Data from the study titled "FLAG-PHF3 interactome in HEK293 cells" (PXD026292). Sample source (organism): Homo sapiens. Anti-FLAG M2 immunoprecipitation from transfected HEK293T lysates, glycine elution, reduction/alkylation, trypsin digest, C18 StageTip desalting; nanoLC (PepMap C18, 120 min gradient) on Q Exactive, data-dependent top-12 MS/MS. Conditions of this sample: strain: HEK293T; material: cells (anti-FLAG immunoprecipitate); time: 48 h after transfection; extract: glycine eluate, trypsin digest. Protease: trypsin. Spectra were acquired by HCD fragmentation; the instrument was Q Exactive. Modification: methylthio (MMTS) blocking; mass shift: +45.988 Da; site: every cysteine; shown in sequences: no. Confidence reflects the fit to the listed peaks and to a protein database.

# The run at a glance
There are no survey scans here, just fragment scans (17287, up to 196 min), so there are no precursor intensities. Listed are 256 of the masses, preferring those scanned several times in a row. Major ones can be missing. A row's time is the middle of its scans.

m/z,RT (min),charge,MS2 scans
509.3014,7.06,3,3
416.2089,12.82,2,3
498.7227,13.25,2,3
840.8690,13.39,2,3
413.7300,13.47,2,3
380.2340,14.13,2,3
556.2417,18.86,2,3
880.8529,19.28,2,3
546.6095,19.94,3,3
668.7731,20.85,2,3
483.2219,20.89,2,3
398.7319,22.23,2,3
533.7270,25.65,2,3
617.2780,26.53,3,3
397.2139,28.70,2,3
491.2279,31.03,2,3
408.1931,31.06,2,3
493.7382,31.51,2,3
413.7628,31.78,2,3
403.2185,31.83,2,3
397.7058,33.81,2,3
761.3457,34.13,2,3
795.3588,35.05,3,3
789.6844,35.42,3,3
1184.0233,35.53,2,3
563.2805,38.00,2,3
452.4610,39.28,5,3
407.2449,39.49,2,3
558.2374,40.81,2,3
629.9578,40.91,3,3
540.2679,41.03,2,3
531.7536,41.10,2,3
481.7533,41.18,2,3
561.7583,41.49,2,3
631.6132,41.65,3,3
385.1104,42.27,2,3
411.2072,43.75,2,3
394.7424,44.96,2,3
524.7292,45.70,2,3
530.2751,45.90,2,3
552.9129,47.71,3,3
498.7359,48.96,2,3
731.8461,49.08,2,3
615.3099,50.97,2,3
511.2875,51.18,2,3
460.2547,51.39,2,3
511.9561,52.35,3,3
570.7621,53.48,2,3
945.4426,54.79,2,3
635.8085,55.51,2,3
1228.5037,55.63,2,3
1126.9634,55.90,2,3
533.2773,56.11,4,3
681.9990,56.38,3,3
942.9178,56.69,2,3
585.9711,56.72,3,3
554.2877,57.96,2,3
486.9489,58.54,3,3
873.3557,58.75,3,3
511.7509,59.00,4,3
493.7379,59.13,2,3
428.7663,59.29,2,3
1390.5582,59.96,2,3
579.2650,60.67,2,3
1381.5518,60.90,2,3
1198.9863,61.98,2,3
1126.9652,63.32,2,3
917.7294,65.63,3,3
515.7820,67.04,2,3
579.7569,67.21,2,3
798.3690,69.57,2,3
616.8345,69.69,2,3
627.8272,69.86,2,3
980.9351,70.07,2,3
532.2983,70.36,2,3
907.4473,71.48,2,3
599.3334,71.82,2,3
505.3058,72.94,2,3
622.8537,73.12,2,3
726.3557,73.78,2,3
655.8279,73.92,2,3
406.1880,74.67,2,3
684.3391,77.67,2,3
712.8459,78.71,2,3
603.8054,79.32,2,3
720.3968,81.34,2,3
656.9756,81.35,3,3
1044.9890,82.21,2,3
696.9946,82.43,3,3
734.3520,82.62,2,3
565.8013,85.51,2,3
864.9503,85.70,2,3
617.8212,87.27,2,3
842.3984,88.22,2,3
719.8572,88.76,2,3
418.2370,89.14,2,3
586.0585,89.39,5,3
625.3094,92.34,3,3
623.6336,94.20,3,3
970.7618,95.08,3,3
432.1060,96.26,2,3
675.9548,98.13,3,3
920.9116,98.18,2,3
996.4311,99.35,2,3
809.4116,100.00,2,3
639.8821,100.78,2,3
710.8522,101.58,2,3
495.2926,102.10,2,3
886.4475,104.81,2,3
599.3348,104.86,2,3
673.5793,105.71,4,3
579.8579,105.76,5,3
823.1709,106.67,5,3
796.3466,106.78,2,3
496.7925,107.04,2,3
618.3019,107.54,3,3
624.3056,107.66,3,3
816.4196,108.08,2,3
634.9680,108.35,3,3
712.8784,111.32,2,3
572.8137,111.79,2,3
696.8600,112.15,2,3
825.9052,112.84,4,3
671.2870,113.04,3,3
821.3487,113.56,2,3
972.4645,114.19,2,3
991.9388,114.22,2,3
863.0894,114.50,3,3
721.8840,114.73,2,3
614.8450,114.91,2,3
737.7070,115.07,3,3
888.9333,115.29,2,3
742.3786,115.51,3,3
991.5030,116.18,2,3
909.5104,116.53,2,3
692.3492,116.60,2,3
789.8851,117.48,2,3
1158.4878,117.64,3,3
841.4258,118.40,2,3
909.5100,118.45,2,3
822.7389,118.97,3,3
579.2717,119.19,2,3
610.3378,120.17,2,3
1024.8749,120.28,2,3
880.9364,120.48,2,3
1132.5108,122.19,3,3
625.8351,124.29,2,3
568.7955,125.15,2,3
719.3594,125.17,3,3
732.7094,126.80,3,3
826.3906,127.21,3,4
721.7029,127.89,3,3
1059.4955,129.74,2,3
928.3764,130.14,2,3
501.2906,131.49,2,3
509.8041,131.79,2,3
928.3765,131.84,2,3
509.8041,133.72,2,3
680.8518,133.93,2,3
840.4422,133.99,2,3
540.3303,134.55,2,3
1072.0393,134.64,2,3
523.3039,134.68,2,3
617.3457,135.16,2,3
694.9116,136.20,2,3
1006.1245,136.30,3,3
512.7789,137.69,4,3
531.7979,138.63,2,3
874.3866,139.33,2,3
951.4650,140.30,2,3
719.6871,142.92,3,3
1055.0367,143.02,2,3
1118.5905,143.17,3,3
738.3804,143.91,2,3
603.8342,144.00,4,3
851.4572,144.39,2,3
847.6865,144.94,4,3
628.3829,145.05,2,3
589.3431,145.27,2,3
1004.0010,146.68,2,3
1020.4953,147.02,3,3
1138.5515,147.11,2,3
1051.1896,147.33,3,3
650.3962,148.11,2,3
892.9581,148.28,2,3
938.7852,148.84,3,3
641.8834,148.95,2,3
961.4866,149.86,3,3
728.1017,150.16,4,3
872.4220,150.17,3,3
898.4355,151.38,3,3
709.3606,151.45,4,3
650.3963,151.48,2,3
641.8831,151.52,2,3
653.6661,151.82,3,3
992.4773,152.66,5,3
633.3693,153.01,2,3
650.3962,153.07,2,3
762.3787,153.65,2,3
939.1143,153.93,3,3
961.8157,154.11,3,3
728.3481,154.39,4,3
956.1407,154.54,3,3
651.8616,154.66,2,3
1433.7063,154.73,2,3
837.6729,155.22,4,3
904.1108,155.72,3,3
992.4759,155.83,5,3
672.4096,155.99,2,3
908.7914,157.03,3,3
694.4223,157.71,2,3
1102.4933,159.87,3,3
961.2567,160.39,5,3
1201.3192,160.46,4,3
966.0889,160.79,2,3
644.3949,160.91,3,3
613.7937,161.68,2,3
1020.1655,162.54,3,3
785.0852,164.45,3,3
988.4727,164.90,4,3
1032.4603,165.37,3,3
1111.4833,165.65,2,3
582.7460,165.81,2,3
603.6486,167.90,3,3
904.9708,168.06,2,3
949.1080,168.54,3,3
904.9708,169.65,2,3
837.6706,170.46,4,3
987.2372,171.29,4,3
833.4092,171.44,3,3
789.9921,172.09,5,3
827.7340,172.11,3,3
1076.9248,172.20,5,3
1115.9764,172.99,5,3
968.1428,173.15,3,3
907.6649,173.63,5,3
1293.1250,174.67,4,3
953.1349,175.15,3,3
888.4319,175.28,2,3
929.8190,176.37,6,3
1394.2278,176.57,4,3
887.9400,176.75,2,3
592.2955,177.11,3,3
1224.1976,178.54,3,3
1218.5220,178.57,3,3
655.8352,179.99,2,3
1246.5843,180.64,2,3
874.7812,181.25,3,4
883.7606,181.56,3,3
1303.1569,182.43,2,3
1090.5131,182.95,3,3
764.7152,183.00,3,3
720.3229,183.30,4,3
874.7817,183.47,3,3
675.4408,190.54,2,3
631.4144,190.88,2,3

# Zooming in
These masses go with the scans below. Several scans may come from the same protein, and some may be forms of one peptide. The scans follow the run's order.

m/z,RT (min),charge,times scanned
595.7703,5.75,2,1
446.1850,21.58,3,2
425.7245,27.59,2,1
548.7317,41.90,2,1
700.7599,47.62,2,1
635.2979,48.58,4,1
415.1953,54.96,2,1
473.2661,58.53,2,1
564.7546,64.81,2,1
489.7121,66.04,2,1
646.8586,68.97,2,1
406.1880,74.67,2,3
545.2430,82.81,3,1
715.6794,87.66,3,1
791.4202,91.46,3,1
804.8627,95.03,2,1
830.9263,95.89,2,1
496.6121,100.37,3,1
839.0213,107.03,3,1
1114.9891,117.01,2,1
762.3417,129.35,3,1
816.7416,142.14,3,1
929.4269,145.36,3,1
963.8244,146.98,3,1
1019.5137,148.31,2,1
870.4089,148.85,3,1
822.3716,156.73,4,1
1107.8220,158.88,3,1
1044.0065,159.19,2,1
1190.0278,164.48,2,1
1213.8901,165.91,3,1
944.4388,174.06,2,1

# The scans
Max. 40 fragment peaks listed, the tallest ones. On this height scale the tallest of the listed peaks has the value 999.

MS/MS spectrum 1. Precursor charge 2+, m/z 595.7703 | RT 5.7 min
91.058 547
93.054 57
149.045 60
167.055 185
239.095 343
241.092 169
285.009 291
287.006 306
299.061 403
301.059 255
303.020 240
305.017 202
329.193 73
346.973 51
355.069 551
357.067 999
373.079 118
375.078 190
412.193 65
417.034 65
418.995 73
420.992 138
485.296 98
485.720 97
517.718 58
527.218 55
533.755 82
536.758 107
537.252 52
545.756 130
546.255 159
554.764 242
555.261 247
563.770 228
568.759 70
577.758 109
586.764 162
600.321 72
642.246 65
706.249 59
Hits: {"RGM[+15.9949]DDDRGPR": 0.90}
Fragment ions: y3 at 329.193; y4 at 485.296; y5 at 600.321; y9++ at 517.718; b6 at 706.249; y9-CH4SO++ at 485.720; b4-CH4SO at 412.193; b5-CH4SO at 527.218; b6-CH4SO at 642.246; precursor-CH4SO++ at 563.770; precursor-H2O++ at 586.764

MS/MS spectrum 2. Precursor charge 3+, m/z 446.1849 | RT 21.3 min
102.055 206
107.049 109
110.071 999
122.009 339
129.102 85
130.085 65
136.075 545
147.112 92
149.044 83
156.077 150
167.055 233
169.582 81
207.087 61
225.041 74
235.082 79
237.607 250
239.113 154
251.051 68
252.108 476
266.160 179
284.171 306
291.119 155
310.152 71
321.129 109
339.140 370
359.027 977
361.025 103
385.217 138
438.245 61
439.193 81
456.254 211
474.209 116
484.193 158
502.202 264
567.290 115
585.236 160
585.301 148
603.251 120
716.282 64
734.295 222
Hits: {"HNSYTCEATHK": 0.99}
Fragment ions: y1 at 147.112; y2 at 284.171; y3 at 385.217; y4 at 456.254; y5 at 585.301; y6 at 734.295; b2 at 252.108; b3 at 339.140; b4 at 502.202; b5 at 603.251; y1-H2O at 129.102; y1-NH3 at 130.085; y2-H2O at 266.160; y4-H2O at 438.245; y5-H2O at 567.290; y6-H2O at 716.282; b2-NH3 at 235.082; b3-H2O at 321.129; b4-H2O at 484.193; b5-H2O at 585.236; a4 at 474.209; int(TH) at 239.113; int(TC) at 251.051; int(ATH) at 310.152; int(EATH) at 439.193; imm. E at 102.055; imm. H at 110.071; imm. Y at 136.075

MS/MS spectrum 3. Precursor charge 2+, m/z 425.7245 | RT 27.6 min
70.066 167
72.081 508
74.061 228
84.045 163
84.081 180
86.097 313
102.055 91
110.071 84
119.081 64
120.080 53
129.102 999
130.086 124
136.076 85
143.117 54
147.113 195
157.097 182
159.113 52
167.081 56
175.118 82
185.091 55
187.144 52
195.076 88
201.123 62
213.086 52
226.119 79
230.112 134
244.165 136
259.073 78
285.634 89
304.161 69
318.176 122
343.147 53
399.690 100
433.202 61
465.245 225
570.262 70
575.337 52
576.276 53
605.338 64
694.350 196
Hits: {"GVTQFGNK": 0.99}
Fragment ions: y1 at 147.113; y3 at 318.176; y4 at 465.245; y6 at 694.350; b2 at 157.097; y1-NH3 at 130.086; y5-NH3 at 576.276; a2 at 129.102; int(VT) at 201.123; int(TQ) at 230.112; imm. V at 72.081; imm. T at 74.061; imm. Q-NH3 at 84.045; imm. K-NH3 at 84.081; imm. F at 120.080

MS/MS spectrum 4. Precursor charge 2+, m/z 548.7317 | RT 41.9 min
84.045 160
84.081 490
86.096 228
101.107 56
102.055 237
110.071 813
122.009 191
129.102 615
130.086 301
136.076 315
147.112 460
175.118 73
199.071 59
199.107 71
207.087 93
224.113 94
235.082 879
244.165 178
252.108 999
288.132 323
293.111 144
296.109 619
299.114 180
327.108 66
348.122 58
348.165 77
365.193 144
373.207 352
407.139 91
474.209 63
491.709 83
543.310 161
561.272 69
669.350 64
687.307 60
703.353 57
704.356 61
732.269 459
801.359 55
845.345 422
Hits: {"NHLGSYECK": 0.99}
Fragment ions: y1 at 147.112; y2 at 296.109; y6 at 732.269; y7 at 845.345; y8++ at 491.709; b2 at 252.108; b3 at 365.193; y1-H2O at 129.102; y1-NH3 at 130.086; y3-H2O at 407.139; b2-NH3 at 235.082; b3-NH3 at 348.165; a2 at 224.113; int(YE) at 293.111; imm. E-H2O at 84.045; imm. K-NH3 at 84.081; imm. L/I at 86.096; imm. K at 101.107; imm. E at 102.055; imm. H at 110.071; imm. Y at 136.076

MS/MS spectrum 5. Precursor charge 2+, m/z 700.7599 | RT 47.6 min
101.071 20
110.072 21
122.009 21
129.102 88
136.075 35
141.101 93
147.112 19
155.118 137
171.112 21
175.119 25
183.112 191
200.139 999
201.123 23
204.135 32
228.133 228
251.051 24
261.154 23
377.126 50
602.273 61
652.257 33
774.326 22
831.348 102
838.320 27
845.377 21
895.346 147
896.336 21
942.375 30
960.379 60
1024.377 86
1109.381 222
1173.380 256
Hits: {"NICEGGEEM[+15.9949]DNK": 0.99}
Fragment ions: y1 at 147.112; y2 at 261.154; y5 at 652.257; y7 at 838.320; y8 at 895.346; y9 at 1024.377; y10 at 1173.380; b2 at 228.133; b3 at 377.126; y1-H2O at 129.102; y7-CH4SO at 774.326; y8-CH4SO at 831.348; y9-CH4SO at 960.379; y10-CH4SO at 1109.381; a2 at 200.139

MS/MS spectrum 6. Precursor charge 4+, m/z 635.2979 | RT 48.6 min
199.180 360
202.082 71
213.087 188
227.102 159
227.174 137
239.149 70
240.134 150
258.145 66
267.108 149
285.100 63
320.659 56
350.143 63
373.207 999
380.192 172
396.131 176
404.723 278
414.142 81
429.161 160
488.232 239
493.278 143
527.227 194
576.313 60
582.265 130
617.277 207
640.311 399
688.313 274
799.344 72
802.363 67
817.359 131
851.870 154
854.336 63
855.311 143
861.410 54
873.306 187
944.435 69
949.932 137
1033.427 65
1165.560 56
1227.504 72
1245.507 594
Hits: {"ILEHM[+15.9949]PVSNQKPDTDEAEDPEK": 0.99}
Fragment ions: y3 at 373.207; y4 at 488.232; y5 at 617.277; y6 at 688.313; y7 at 817.359; y9 at 1033.427; y11 at 1245.507; y15++ at 851.870; y17++ at 949.932; b2 at 227.174; b4 at 493.278; b5 at 640.311; b5++ at 320.659; b10 at 1165.560; b15++ at 861.410; y2-H2O at 258.145; y7-H2O at 799.344; y11-H2O at 1227.504; b5-CH4SO at 576.313; a2 at 199.180; int(SN) at 202.082; int(PD) at 213.087; int(PE) at 227.102; int(EH) at 267.108; int(HM[+15.9949]) at 285.100; int(LEH) at 380.192; int(EHM[+15.9949]-H2O) at 396.131; int(EHM[+15.9949]) at 414.142; int(PDTD) at 429.161; int(LEHM[+15.9949]) at 527.227

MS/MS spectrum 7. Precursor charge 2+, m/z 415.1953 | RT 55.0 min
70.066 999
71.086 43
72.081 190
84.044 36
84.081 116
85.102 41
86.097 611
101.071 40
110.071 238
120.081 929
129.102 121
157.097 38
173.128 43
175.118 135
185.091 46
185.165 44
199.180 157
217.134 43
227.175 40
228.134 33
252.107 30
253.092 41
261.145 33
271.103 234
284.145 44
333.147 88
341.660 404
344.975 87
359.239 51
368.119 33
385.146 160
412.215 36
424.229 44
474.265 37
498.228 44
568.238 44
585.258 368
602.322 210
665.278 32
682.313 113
Hits: {"FPSINHD": 0.99}
Fragment ions: y2 at 271.103; y3 at 385.146; y4 at 498.228; y5 at 585.258; y6 at 682.313; y6++ at 341.660; y2-H2O at 253.092; y3-NH3 at 368.119; y5-NH3 at 568.238; y6-NH3++ at 333.147; a2 at 217.134; int(PS-CO) at 157.097; int(PS) at 185.091; int(IN) at 228.134; int(NH) at 252.107; int(PSIN) at 412.215; imm. P at 70.066; imm. L/I at 86.097; imm. H at 110.071; imm. F at 120.081

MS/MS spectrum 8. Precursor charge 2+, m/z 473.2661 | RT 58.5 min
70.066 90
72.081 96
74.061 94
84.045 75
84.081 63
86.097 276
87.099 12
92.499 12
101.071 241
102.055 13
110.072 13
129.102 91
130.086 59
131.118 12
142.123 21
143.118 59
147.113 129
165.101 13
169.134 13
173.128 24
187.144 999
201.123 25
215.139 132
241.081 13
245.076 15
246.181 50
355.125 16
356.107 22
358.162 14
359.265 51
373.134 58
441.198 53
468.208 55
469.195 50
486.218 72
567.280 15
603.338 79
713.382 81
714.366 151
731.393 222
Hits: {"TLQEDLVK": 0.99}
Fragment ions: y1 at 147.113; y2 at 246.181; y3 at 359.265; y5 at 603.338; y6 at 731.393; b2 at 215.139; y1-H2O at 129.102; y1-NH3 at 130.086; y6-H2O at 713.382; y6-NH3 at 714.366; a1 at 74.061; a2 at 187.144; int(ED) at 245.076; int(QED-H2O) at 355.125; int(EDL) at 358.162; int(QED) at 373.134; int(LQED) at 486.218; imm. V at 72.081; imm. E-H2O at 84.045; imm. K-NH3 at 84.081; imm. L/I at 86.097; imm. Q at 101.071; imm. E at 102.055; imm. L/I M+1 at 87.099

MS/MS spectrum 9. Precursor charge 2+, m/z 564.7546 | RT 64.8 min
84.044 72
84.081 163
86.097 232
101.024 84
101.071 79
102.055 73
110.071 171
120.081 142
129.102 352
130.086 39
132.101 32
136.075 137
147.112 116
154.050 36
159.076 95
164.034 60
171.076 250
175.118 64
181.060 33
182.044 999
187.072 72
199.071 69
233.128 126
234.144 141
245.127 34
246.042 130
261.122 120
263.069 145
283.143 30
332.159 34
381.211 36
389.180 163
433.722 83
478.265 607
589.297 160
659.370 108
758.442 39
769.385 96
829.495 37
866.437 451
Hits: {"DM[+15.9949]PYQPFSK": 0.99}
Fragment ions: y1 at 147.112; y2 at 234.144; y3 at 381.211; y4 at 478.265; y6 at 769.385; y7 at 866.437; y7++ at 433.722; b2 at 263.069; y1-H2O at 129.102; y1-NH3 at 130.086; y5-NH3 at 589.297; b2-CH4SO at 199.071; int(PFS) at 332.159; int(PYQ) at 389.180; imm. Q-NH3 at 84.044; imm. K-NH3 at 84.081; imm. Q at 101.071; imm. F at 120.081; imm. Y at 136.075

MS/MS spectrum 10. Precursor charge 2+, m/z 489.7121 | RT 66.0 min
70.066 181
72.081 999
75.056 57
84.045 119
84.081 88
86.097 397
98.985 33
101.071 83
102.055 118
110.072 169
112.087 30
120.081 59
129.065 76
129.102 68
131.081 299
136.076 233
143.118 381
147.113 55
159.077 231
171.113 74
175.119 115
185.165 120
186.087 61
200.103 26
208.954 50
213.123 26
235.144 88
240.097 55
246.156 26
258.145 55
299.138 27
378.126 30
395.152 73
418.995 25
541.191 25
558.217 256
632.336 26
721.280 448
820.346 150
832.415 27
Hits: {"SAVYYCAR": 0.99}
Fragment ions: y1 at 175.119; y2 at 246.156; y3 at 395.152; y4 at 558.217; y5 at 721.280; y6 at 820.346; b2 at 159.077; b3 at 258.145; y3-NH3 at 378.126; y4-NH3 at 541.191; a2 at 131.081; int(AV-CO) at 143.118; int(AV) at 171.113; imm. V at 72.081; imm. R-NH3 at 112.087; imm. Y at 136.076

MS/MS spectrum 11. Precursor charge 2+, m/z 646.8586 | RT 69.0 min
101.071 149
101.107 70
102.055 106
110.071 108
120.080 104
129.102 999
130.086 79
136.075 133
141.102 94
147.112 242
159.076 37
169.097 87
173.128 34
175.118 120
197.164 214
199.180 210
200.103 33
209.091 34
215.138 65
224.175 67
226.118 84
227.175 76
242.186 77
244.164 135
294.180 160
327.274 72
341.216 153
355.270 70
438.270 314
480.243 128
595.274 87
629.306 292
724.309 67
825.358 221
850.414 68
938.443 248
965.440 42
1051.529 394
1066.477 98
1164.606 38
Hits: {"KIIITEDGEFK": 0.99}
Fragment ions: y1 at 147.112; y2 at 294.180; y4 at 480.243; y5 at 595.274; y6 at 724.309; y7 at 825.358; y8 at 938.443; y9 at 1051.529; y10 at 1164.606; b2 at 242.186; b3 at 355.270; y1-H2O at 129.102; y1-NH3 at 130.086; b2-H2O at 224.175; b6-NH3++ at 341.216; a1 at 101.107; a3 at 327.274; imm. E at 102.055; imm. F at 120.080

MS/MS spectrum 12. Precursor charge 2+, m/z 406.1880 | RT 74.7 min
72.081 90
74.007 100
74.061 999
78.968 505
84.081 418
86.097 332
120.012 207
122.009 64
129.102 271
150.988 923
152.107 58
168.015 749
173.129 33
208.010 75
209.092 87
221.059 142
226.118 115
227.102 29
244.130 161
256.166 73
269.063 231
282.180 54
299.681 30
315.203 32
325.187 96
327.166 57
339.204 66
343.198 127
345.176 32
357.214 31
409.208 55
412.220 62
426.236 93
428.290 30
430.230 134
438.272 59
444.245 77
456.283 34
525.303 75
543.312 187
Hits: {"DKVSLTC": 0.99}
Fragment ions: y1 at 168.015; y2 at 269.063; b2 at 244.130; b3 at 343.198; b4 at 430.230; b5 at 543.312; b2-H2O at 226.118; b2-NH3 at 227.102; b3-H2O at 325.187; b4-H2O at 412.220; b5-H2O at 525.303; a3 at 315.203; int(KVSL) at 428.290; imm. V at 72.081; imm. T at 74.061; imm. K-NH3 at 84.081; imm. L/I at 86.097

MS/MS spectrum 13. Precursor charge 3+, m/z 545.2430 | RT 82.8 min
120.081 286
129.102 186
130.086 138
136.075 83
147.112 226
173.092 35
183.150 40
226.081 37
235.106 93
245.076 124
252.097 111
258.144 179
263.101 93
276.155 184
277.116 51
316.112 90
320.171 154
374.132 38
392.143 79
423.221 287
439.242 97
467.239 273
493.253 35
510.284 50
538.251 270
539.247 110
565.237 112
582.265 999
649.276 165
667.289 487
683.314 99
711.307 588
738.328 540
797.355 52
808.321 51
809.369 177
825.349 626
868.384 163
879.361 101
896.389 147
Hits: {"RYFDENAAEDFEK": 0.99}
Fragment ions: y1 at 147.112; y2 at 276.155; y3 at 423.221; y4 at 538.251; y5 at 667.289; y6 at 738.328; y7 at 809.369; b2 at 320.171; b3 at 467.239; b4 at 582.265; b5 at 711.307; b6 at 825.349; b7 at 896.389; y1-H2O at 129.102; y1-NH3 at 130.086; y2-H2O at 258.144; y5-H2O at 649.276; b4-NH3 at 565.237; b6-NH3 at 808.321; b7-NH3 at 879.361; a3 at 439.242; a5 at 683.314; a6 at 797.355; int(FD-CO) at 235.106; int(DE) at 245.076; int(FD) at 263.101; int(FE) at 277.116; int(AED) at 316.112; int(FDE-H2O) at 374.132; int(FDE) at 392.143; imm. F at 120.081; imm. Y at 136.075

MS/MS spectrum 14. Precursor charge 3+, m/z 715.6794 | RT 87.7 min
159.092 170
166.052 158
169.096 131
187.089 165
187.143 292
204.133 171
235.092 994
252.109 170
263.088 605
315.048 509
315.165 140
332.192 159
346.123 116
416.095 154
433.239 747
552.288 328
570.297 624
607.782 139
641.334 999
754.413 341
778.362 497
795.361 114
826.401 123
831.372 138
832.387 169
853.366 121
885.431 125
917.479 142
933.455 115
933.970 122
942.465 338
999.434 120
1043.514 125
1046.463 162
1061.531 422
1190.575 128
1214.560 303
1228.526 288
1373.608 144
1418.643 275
Hits: {"LCLTLHNNEGSYLAHTQGK": 0.99}
Fragment ions: y2 at 204.133; y3 at 332.192; y4 at 433.239; y5 at 570.297; y6 at 641.334; y7 at 754.413; y8 at 917.479; y10 at 1061.531; y11 at 1190.575; y14++ at 778.362; y16++ at 885.431; b2 at 263.088; y3-NH3 at 315.165; y5-H2O at 552.288; y10-H2O at 1043.514; y17-NH3++ at 933.455; a2 at 235.092; int(HN) at 252.109

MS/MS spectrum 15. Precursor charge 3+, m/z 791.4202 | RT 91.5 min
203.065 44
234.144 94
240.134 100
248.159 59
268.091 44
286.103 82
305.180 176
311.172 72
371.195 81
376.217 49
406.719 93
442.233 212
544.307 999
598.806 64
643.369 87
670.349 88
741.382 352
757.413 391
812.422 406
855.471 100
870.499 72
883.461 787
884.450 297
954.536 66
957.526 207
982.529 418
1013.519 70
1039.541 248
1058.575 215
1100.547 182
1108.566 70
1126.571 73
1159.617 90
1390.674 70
Hits: {"ERAELAAAAVGSSTTSINVPAAASK": 0.99}
Fragment ions: y2 at 234.144; y3 at 305.180; y4 at 376.217; y6 at 544.307; y7 at 643.369; y8 at 757.413; y9 at 870.499; y10 at 957.526; y11 at 1058.575; y12 at 1159.617; b6 at 670.349; b7 at 741.382; b7++ at 371.195; b8 at 812.422; b8++ at 406.719; b9 at 883.461; b9++ at 442.233; b10 at 982.529; b11 at 1039.541; b12 at 1126.571; b12-H2O at 1108.566; b13-NH3++ at 598.806; a10 at 954.536; int(PAA) at 240.134; int(NVP) at 311.172

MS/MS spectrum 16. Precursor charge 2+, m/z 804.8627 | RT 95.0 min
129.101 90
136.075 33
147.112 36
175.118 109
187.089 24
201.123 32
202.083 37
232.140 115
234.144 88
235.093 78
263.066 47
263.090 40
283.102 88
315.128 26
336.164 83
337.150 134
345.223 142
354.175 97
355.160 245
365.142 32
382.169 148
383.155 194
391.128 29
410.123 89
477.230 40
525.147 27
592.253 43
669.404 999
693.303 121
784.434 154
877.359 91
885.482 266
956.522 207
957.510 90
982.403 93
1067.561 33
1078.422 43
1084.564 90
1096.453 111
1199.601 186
Hits: {"CLM[+15.9949]DQATDPNILGR": 0.99}
Fragment ions: y1 at 175.118; y2 at 232.140; y3 at 345.223; y6 at 669.404; y7 at 784.434; y8 at 885.482; y9 at 956.522; y10 at 1084.564; y11 at 1199.601; b2 at 263.090; b3 at 410.123; b4 at 525.147; y10-NH3 at 1067.561; a2 at 235.093; int(DQA) at 315.128; int(M[+15.9949]DQ) at 391.128

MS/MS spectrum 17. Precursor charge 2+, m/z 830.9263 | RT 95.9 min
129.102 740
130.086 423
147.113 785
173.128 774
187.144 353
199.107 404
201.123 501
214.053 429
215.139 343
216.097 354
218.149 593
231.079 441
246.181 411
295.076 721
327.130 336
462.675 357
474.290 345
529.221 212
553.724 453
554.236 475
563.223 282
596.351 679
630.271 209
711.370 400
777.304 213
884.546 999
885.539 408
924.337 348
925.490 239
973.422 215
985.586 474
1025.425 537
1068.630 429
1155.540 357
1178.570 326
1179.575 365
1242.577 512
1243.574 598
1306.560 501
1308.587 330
Hits: {"TPSNEM[+15.9949]TPVTIDLVK": 0.99}
Fragment ions: y1 at 147.113; y2 at 246.181; y4 at 474.290; y8 at 884.546; y9 at 985.586; b2 at 199.107; b5 at 529.221; b7 at 777.304; b9 at 973.422; y1-H2O at 129.102; y1-NH3 at 130.086; y10-CH4SO at 1068.630

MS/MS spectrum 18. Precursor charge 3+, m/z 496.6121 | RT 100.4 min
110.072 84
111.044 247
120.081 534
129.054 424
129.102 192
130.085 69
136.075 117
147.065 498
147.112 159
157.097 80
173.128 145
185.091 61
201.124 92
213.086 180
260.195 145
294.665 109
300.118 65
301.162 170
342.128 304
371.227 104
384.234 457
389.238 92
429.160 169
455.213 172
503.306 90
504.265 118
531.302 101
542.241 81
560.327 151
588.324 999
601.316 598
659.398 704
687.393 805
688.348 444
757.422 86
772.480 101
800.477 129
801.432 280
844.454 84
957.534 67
Hits: {"RVQFGVLSPDELK": 0.99}
Fragment ions: y1 at 147.112; y2 at 260.195; y3 at 389.238; y4 at 504.265; y5 at 601.316; y5++ at 301.162; y6 at 688.348; y7 at 801.432; b3 at 384.234; b4 at 531.302; b5 at 588.324; b5++ at 294.665; b6 at 687.393; b7 at 800.477; y1-H2O at 129.102; y1-NH3 at 130.085; y3-H2O at 371.227; b2-NH3++ at 120.081; a4 at 503.306; a5 at 560.327; a6 at 659.398; a7 at 772.480; int(GV) at 157.097; int(LS-CO) at 173.128; int(SP) at 185.091; int(LS) at 201.124; int(PD) at 213.086; int(SPD) at 300.118; int(PDE) at 342.128; int(SPDE) at 429.160; int(PDEL) at 455.213

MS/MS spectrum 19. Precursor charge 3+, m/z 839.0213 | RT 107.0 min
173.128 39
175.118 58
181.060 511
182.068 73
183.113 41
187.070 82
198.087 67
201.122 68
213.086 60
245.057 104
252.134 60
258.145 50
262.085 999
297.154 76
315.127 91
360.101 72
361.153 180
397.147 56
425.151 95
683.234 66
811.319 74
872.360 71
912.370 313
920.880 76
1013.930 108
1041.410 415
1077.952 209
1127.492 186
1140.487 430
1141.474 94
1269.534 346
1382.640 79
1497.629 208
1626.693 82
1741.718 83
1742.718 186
Hits: {"NM[+15.9949]VGAGEVDEDLEVETKEECEK": 0.99}
Fragment ions: y3 at 425.151; y5 at 683.234; y6 at 811.319; y7 at 912.370; y8 at 1041.410; y9 at 1140.487; y10 at 1269.534; y11 at 1382.640; y12 at 1497.629; y13 at 1626.693; y14 at 1741.718; y15++ at 920.880; y17++ at 1013.930; y19++ at 1077.952; y20++ at 1127.492; b2 at 262.085; b3 at 361.153; y2-H2O at 258.145; b2-CH4SO at 198.087; b2-NH3 at 245.057; b3-CH4SO at 297.154; b9-NH3 at 872.360; int(GE) at 187.070; int(GAGE) at 315.127; int(DED) at 360.101

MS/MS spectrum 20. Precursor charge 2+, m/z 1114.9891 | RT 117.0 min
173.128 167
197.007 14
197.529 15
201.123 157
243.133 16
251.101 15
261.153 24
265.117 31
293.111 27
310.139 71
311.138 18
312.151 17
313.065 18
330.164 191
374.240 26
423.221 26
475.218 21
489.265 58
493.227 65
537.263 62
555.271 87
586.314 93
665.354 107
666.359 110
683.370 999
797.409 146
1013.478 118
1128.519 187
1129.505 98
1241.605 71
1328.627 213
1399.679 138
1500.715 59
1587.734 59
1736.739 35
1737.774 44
Hits: {"SLEYCSTASIDSENPPDLNK": 0.99}
Fragment ions: y2 at 261.153; y3 at 374.240; y4 at 489.265; y5 at 586.314; y6 at 683.370; y7 at 797.409; y9 at 1013.478; y10 at 1128.519; y11 at 1241.605; y12 at 1328.627; y13 at 1399.679; y14 at 1500.715; y15 at 1587.734; y16 at 1736.739; b2 at 201.123; b3 at 330.164; b4 at 493.227; y6-H2O at 665.354; y6-NH3 at 666.359; b3-H2O at 312.151; b4-H2O at 475.218; a2 at 173.128; int(LE) at 243.133; int(EY-CO) at 265.117; int(EY) at 293.111; int(PPD) at 310.139; int(YC) at 313.065; int(PPDL) at 423.221; int(PPDLN) at 537.263

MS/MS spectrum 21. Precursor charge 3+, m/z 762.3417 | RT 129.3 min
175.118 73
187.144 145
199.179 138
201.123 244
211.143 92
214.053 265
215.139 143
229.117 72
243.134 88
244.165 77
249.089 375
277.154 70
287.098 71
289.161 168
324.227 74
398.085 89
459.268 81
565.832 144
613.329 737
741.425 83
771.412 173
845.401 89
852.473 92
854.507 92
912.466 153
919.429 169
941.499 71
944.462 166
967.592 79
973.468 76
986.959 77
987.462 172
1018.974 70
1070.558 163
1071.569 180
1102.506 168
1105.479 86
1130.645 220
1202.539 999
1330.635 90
Hits: {"TM[+15.9949]CPLLSM[+15.9949]KPGEYSYFSPR": 0.90}
Fragment ions: y1 at 175.118; y7 at 919.429; y9 at 1105.479; y10 at 1202.539; y11 at 1330.635; y16++ at 944.462; b2 at 249.089; b3 at 398.085; y16-CH4SO++ at 912.466; int(PLL) at 324.227

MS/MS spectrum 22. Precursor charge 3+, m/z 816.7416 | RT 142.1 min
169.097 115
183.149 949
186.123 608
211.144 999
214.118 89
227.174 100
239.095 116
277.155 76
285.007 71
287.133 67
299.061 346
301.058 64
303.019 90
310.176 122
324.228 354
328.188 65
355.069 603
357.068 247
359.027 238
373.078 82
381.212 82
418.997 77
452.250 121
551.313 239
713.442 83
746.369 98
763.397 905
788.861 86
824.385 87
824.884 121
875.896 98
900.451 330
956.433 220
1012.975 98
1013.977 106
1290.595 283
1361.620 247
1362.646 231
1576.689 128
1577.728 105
Hits: {"NVPILYTASQACLQHPDVAAYK": 0.99}
Fragment ions: y2 at 310.176; y3 at 381.212; y4 at 452.250; y5 at 551.313; y7 at 763.397; y8 at 900.451; y11 at 1290.595; y12 at 1361.620; y14++ at 788.861; y15++ at 824.385; y17++ at 956.433; y18++ at 1012.975; b2 at 214.118; y7-NH3 at 746.369; a2 at 186.123; int(ASQ) at 287.133; int(PIL) at 324.228; y15++ M+1 at 824.884

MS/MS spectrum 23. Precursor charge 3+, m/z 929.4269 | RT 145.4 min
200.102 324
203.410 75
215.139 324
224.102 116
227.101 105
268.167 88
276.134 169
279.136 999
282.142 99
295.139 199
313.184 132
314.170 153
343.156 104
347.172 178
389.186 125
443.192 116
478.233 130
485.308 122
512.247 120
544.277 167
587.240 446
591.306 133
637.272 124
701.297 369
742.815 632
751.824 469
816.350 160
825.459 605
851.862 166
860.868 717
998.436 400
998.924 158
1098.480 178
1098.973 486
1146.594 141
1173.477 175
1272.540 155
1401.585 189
Hits: {"PEEVHHGEEEVETFAFQAEIAQLM[+15.9949]": 0.90}
Fragment ions: y2 at 279.136; y4 at 478.233; y5 at 591.306; b2 at 227.101; b10 at 1173.477; b10++ at 587.240; b11 at 1272.540; b12 at 1401.585; b12++ at 701.297; b13++ at 751.824; b15++ at 860.868; b17++ at 998.436; b19++ at 1098.480; y2-CH4SO at 215.139; y3-H2O at 389.186; b13-H2O++ at 742.815; b14-H2O++ at 816.350; b15-H2O++ at 851.862; int(QA) at 200.102; int(FQ) at 276.134; int(IAQ) at 313.184; int(AEI) at 314.170; int(AFQ) at 347.172

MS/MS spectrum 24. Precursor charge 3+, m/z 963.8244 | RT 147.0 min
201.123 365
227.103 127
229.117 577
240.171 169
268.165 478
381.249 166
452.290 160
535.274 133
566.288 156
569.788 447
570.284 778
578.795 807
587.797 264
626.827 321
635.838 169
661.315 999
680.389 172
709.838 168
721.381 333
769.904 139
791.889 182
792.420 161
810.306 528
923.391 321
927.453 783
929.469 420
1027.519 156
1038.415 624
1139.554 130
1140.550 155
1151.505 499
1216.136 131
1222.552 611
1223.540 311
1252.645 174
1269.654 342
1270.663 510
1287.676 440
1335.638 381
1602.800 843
Hits: {"QVASHVGLHSASIPGILALDLCPSDTNK": 0.90}
Fragment ions: y6 at 661.315; y7 at 810.306; y8 at 923.391; y9 at 1038.415; y10 at 1151.505; y11 at 1222.552; y12 at 1335.638; y15 at 1602.800; y24++ at 1252.645; b12++ at 587.797; b13 at 1287.676; b15++ at 721.381; b11-H2O++ at 535.274; b12-H2O++ at 578.795; b13-H2O at 1269.654; b13-NH3 at 1270.663; b13-NH3++ at 635.838; int(SI) at 201.123; int(LD) at 229.117; int(IPG) at 268.165; int(IPGI) at 381.249

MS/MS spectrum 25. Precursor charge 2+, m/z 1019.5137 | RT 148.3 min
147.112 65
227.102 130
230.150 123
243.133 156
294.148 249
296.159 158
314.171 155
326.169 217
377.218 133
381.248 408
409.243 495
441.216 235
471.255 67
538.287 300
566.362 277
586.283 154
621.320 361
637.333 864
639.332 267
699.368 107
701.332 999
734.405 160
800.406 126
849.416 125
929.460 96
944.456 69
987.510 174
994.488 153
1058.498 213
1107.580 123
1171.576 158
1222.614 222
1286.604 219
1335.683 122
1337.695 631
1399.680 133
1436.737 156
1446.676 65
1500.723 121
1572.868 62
Hits: {"[-17.0265]-QLALETIDINKDPYFM[+15.9949]K": 0.99}
Fragment ions: y1 at 147.112; y2 at 294.148; y3 at 441.216; y5 at 701.332; y7 at 944.456; y8 at 1058.498; y9 at 1171.576; y9++ at 586.283; y10 at 1286.604; y11 at 1399.680; y12 at 1500.723; b3 at 296.159; b4 at 409.243; b5 at 538.287; b6 at 639.332; b12 at 1337.695; y2-CH4SO at 230.150; y3-CH4SO at 377.218; y5-CH4SO at 637.333; y9-CH4SO at 1107.580; y10-CH4SO at 1222.614; y11-CH4SO at 1335.683; y12-CH4SO at 1436.737; b6-H2O at 621.320; b7-H2O at 734.405; a4 at 381.248; precursor-CH4SO++ at 987.510; int(LE) at 243.133; int(ALE) at 314.171; int(DINK) at 471.255

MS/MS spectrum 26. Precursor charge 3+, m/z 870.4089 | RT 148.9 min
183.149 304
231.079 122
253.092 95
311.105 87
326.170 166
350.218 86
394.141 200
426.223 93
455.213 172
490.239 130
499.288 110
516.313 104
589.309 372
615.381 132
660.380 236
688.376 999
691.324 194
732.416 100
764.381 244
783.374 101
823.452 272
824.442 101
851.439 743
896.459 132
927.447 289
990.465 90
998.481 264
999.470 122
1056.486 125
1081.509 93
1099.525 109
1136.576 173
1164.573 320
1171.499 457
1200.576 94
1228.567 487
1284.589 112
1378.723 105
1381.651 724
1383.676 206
Hits: {"RGFEVVYM[+15.9949]TEPIDEYCVQQLK": 0.99}
Fragment ions: y4 at 516.313; y5 at 615.381; y6 at 764.381; y7 at 927.447; y8 at 1056.486; y9 at 1171.499; y10 at 1284.589; y11 at 1381.651; y11++ at 691.324; b4 at 490.239; b5 at 589.309; b6 at 688.376; b7 at 851.439; b7++ at 426.223; b8 at 998.481; b9 at 1099.525; b10 at 1228.567; y4-NH3 at 499.288; b9-H2O at 1081.509; b10-CH4SO at 1164.573; a6 at 660.380; a10 at 1200.576; int(YM[+15.9949]) at 311.105; int(PID) at 326.170; int(EPID) at 455.213

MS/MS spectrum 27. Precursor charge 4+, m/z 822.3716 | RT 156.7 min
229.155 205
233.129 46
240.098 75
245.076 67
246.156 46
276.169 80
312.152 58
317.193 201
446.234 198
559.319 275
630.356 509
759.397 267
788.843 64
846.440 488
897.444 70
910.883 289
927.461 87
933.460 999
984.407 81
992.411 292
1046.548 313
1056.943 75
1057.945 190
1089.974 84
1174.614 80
Hits: {"AKVDEFPLCGHM[+15.9949]VSDEYEQLSSEALEAAR": 0.90}
Fragment ions: y2 at 246.156; y3 at 317.193; y4 at 446.234; y5 at 559.319; y6 at 630.356; y7 at 759.397; y8 at 846.440; y9 at 933.460; y10 at 1046.548; y11 at 1174.614; b14++ at 788.843; b16++ at 910.883; b17++ at 992.411; b18++ at 1056.943; int(DE) at 245.076

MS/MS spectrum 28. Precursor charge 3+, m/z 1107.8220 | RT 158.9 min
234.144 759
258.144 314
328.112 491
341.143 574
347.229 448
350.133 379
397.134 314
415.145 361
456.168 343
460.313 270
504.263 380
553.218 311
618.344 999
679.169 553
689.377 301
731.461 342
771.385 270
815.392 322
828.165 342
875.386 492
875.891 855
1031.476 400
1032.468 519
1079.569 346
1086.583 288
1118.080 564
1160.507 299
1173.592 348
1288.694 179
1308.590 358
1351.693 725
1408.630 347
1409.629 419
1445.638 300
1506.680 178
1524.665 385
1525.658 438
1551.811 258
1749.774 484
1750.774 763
Hits: {"ESESCDCLQGFQLTHSLGGGTGSGM[+15.9949]GTLLISK": 0.90}
Fragment ions: y2 at 234.144; y3 at 347.229; y4 at 460.313; y7 at 731.461; y11 at 1079.569; y15 at 1351.693; y17 at 1551.811; y23++ at 1118.080; y24-NH3++ at 1173.592; b3-H2O at 328.112; b4-H2O at 415.145; b6-H2O at 679.169; b7-H2O at 828.165; int(SLG) at 258.144

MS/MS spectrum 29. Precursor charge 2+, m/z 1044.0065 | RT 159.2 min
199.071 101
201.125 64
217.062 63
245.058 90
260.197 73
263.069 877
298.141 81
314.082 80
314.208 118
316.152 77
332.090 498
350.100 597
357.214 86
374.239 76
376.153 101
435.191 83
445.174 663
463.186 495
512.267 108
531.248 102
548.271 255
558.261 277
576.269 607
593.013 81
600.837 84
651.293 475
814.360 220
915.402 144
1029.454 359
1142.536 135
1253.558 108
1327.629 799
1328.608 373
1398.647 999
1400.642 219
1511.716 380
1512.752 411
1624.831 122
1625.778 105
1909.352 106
Hits: {"M[+15.9949]DSLLIAGQINTYCQNIK": 0.99}
Fragment ions: y2 at 260.197; y3 at 374.239; y5 at 651.293; y6 at 814.360; y7 at 915.402; y8 at 1029.454; y9 at 1142.536; y11 at 1327.629; y12 at 1398.647; y13 at 1511.716; y14 at 1624.831; b2 at 263.069; b3 at 350.100; b4 at 463.186; b5 at 576.269; y3-NH3 at 357.214; y10-NH3 at 1253.558; b2-CH4SO at 199.071; b2-H2O at 245.058; b3-H2O at 332.090; b4-H2O at 445.174; b5-CH4SO at 512.267; b5-H2O at 558.261; a4 at 435.191; a5 at 548.271; int(SL) at 201.125; int(DSL-H2O) at 298.141; int(SLL) at 314.208; int(DSL) at 316.152

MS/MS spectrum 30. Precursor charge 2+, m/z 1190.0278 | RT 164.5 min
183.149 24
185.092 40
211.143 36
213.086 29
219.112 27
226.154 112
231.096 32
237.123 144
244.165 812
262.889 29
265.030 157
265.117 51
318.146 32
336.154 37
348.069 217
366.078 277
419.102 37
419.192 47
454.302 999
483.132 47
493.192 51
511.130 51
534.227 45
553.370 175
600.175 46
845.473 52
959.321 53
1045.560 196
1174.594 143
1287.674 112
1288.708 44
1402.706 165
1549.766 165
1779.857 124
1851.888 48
Hits: {"CDTYATEFDLEAEEYVPLPK": 0.99}
Fragment ions: y2 at 244.165; y4 at 454.302; y5 at 553.370; y7 at 845.473; y9 at 1045.560; y10 at 1174.594; y11 at 1287.674; y12 at 1402.706; y13 at 1549.766; y15 at 1779.857; b2 at 265.030; b3 at 366.078; b5 at 600.175; y2-H2O at 226.154; b3-H2O at 348.069; b4-H2O at 511.130; b8-H2O at 959.321; int(PL-CO) at 183.149; int(PL) at 211.143; int(TE-H2O) at 213.086; int(TE) at 231.096; int(TY-CO) at 237.123; int(TY) at 265.117; int(TYA-H2O) at 318.146; int(TYA) at 336.154; int(TEFD) at 493.192

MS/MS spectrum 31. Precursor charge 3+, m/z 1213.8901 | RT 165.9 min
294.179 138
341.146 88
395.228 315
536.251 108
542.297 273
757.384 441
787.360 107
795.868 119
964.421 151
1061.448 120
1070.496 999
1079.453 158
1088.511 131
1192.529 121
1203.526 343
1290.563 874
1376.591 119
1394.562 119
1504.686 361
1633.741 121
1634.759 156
Hits: {"EALKDEYDDLSDLTAAQQETLSDW[+15.9949]ESQFTFK": 0.40, "another sequence or form": 0.60}
Fragment ions: y2 at 294.179; y3 at 395.228; y4 at 542.297; y6 at 757.384; y8 at 1088.511; y9 at 1203.526; y10 at 1290.563; y12 at 1504.686; y13 at 1633.741; b8 at 964.421; b9 at 1079.453; b10 at 1192.529; y8-H2O at 1070.496; b9-H2O at 1061.448; b12-H2O at 1376.591; b14-H2O++ at 795.868

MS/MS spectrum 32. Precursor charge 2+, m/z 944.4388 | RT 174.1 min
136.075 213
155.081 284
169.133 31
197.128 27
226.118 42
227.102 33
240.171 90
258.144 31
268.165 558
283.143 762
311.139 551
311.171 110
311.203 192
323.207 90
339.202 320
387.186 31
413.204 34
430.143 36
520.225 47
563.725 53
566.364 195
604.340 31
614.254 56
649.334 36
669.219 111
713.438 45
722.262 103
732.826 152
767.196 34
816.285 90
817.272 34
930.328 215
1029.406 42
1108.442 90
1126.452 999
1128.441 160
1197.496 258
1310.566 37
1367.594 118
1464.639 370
Hits: {"FYLPGLAPVNFCDEEK": 0.99}
Fragment ions: y4 at 520.225; y5 at 669.219; y6 at 816.285; y7 at 930.328; y8 at 1029.406; y9 at 1126.452; y9++ at 563.725; y10 at 1197.496; y11 at 1310.566; y12 at 1367.594; y13 at 1464.639; y13++ at 732.826; b2 at 311.139; y2-H2O at 258.144; y3-H2O at 387.186; y9-H2O at 1108.442; a2 at 283.143; int(PG) at 155.081; int(PV-CO) at 169.133; int(PV) at 197.128; int(LPG) at 268.165; int(PVN) at 311.171; int(PGLA) at 339.202; int(PVNFCD) at 722.262; imm. Y at 136.075

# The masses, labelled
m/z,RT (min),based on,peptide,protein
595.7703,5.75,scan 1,RGM[+15.9949]DDDRGPR,EIF3A
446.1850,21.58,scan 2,HNSYTCEATHK,-
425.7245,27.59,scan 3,GVTQFGNK,NUDT21
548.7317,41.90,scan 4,NHLGSYECK,SF3A2
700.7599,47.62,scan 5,NICEGGEEM[+15.9949]DNK,POLR2A
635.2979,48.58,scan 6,ILEHM[+15.9949]PVSNQKPDTDEAEDPEK,DDX23
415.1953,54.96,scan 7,FPSINHD,CTPS1
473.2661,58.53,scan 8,TLQEDLVK,POLR2A
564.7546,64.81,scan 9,DM[+15.9949]PYQPFSK,EIF3D
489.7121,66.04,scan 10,SAVYYCAR,-
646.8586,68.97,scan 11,KIIITEDGEFK,POLR2A
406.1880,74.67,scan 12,DKVSLTC,-
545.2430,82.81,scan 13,RYFDENAAEDFEK,USP15
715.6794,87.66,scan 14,LCLTLHNNEGSYLAHTQGK,SF3A2
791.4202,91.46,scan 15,ERAELAAAAVGSSTTSINVPAAASK,TUBGCP2
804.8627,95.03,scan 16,CLM[+15.9949]DQATDPNILGR,PRKDC
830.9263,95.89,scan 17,TPSNEM[+15.9949]TPVTIDLVK,PAXBP1
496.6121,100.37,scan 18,RVQFGVLSPDELK,POLR2A
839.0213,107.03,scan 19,NM[+15.9949]VGAGEVDEDLEVETKEECEK,RBM17
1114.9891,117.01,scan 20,SLEYCSTASIDSENPPDLNK,PRKDC
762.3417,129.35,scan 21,TM[+15.9949]CPLLSM[+15.9949]KPGEYSYFSPR,NCAPH
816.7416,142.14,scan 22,NVPILYTASQACLQHPDVAAYK,CTNNA1
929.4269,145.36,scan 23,PEEVHHGEEEVETFAFQAEIAQLM[+15.9949],HSP90AB1
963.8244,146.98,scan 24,QVASHVGLHSASIPGILALDLCPSDTNK,PRPF19
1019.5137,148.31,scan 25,[-17.0265]-QLALETIDINKDPYFM[+15.9949]K,SF3A2
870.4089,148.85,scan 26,RGFEVVYM[+15.9949]TEPIDEYCVQQLK,HSP90AB1
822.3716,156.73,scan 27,AKVDEFPLCGHM[+15.9949]VSDEYEQLSSEALEAAR,RPL10
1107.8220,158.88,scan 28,ESESCDCLQGFQLTHSLGGGTGSGM[+15.9949]GTLLISK,TUBB2A (or a close relative)
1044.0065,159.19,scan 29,M[+15.9949]DSLLIAGQINTYCQNIK,EIF3H
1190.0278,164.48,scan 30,CDTYATEFDLEAEEYVPLPK,RUVBL1
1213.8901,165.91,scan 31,EALKDEYDDLSDLTAAQQETLSDW[+15.9949]ESQFTFK (only a guess),"PGRMC1, if the peptide is right"
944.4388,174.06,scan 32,FYLPGLAPVNFCDEEK,TM9SF2

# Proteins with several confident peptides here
- Scans 4, 14 and 25: 3 peptides of Splicing factor 3A subunit 2 (SF3A2, Q15428). These scans cover residues 32-76 of its 464 residues.
- Scans 5, 8, 11 and 18: 4 peptides of DNA-directed RNA polymerase II subunit RPB1 (POLR2A, P24928). These scans cover residues 20-32, 152-163, 933-940 and 1319-1329 of its 1970 residues.
- Scans 16 and 20: 2 peptides of DNA-dependent protein kinase catalytic subunit (PRKDC, P78527). These scans cover residues 3010-3029 and 4106-4119 of its 4128 residues.
- Scans 23 and 26: 2 peptides of Heat shock protein HSP 90-beta (HSP90AB1, P08238). These scans cover residues 2-25 and 506-526 of its 724 residues.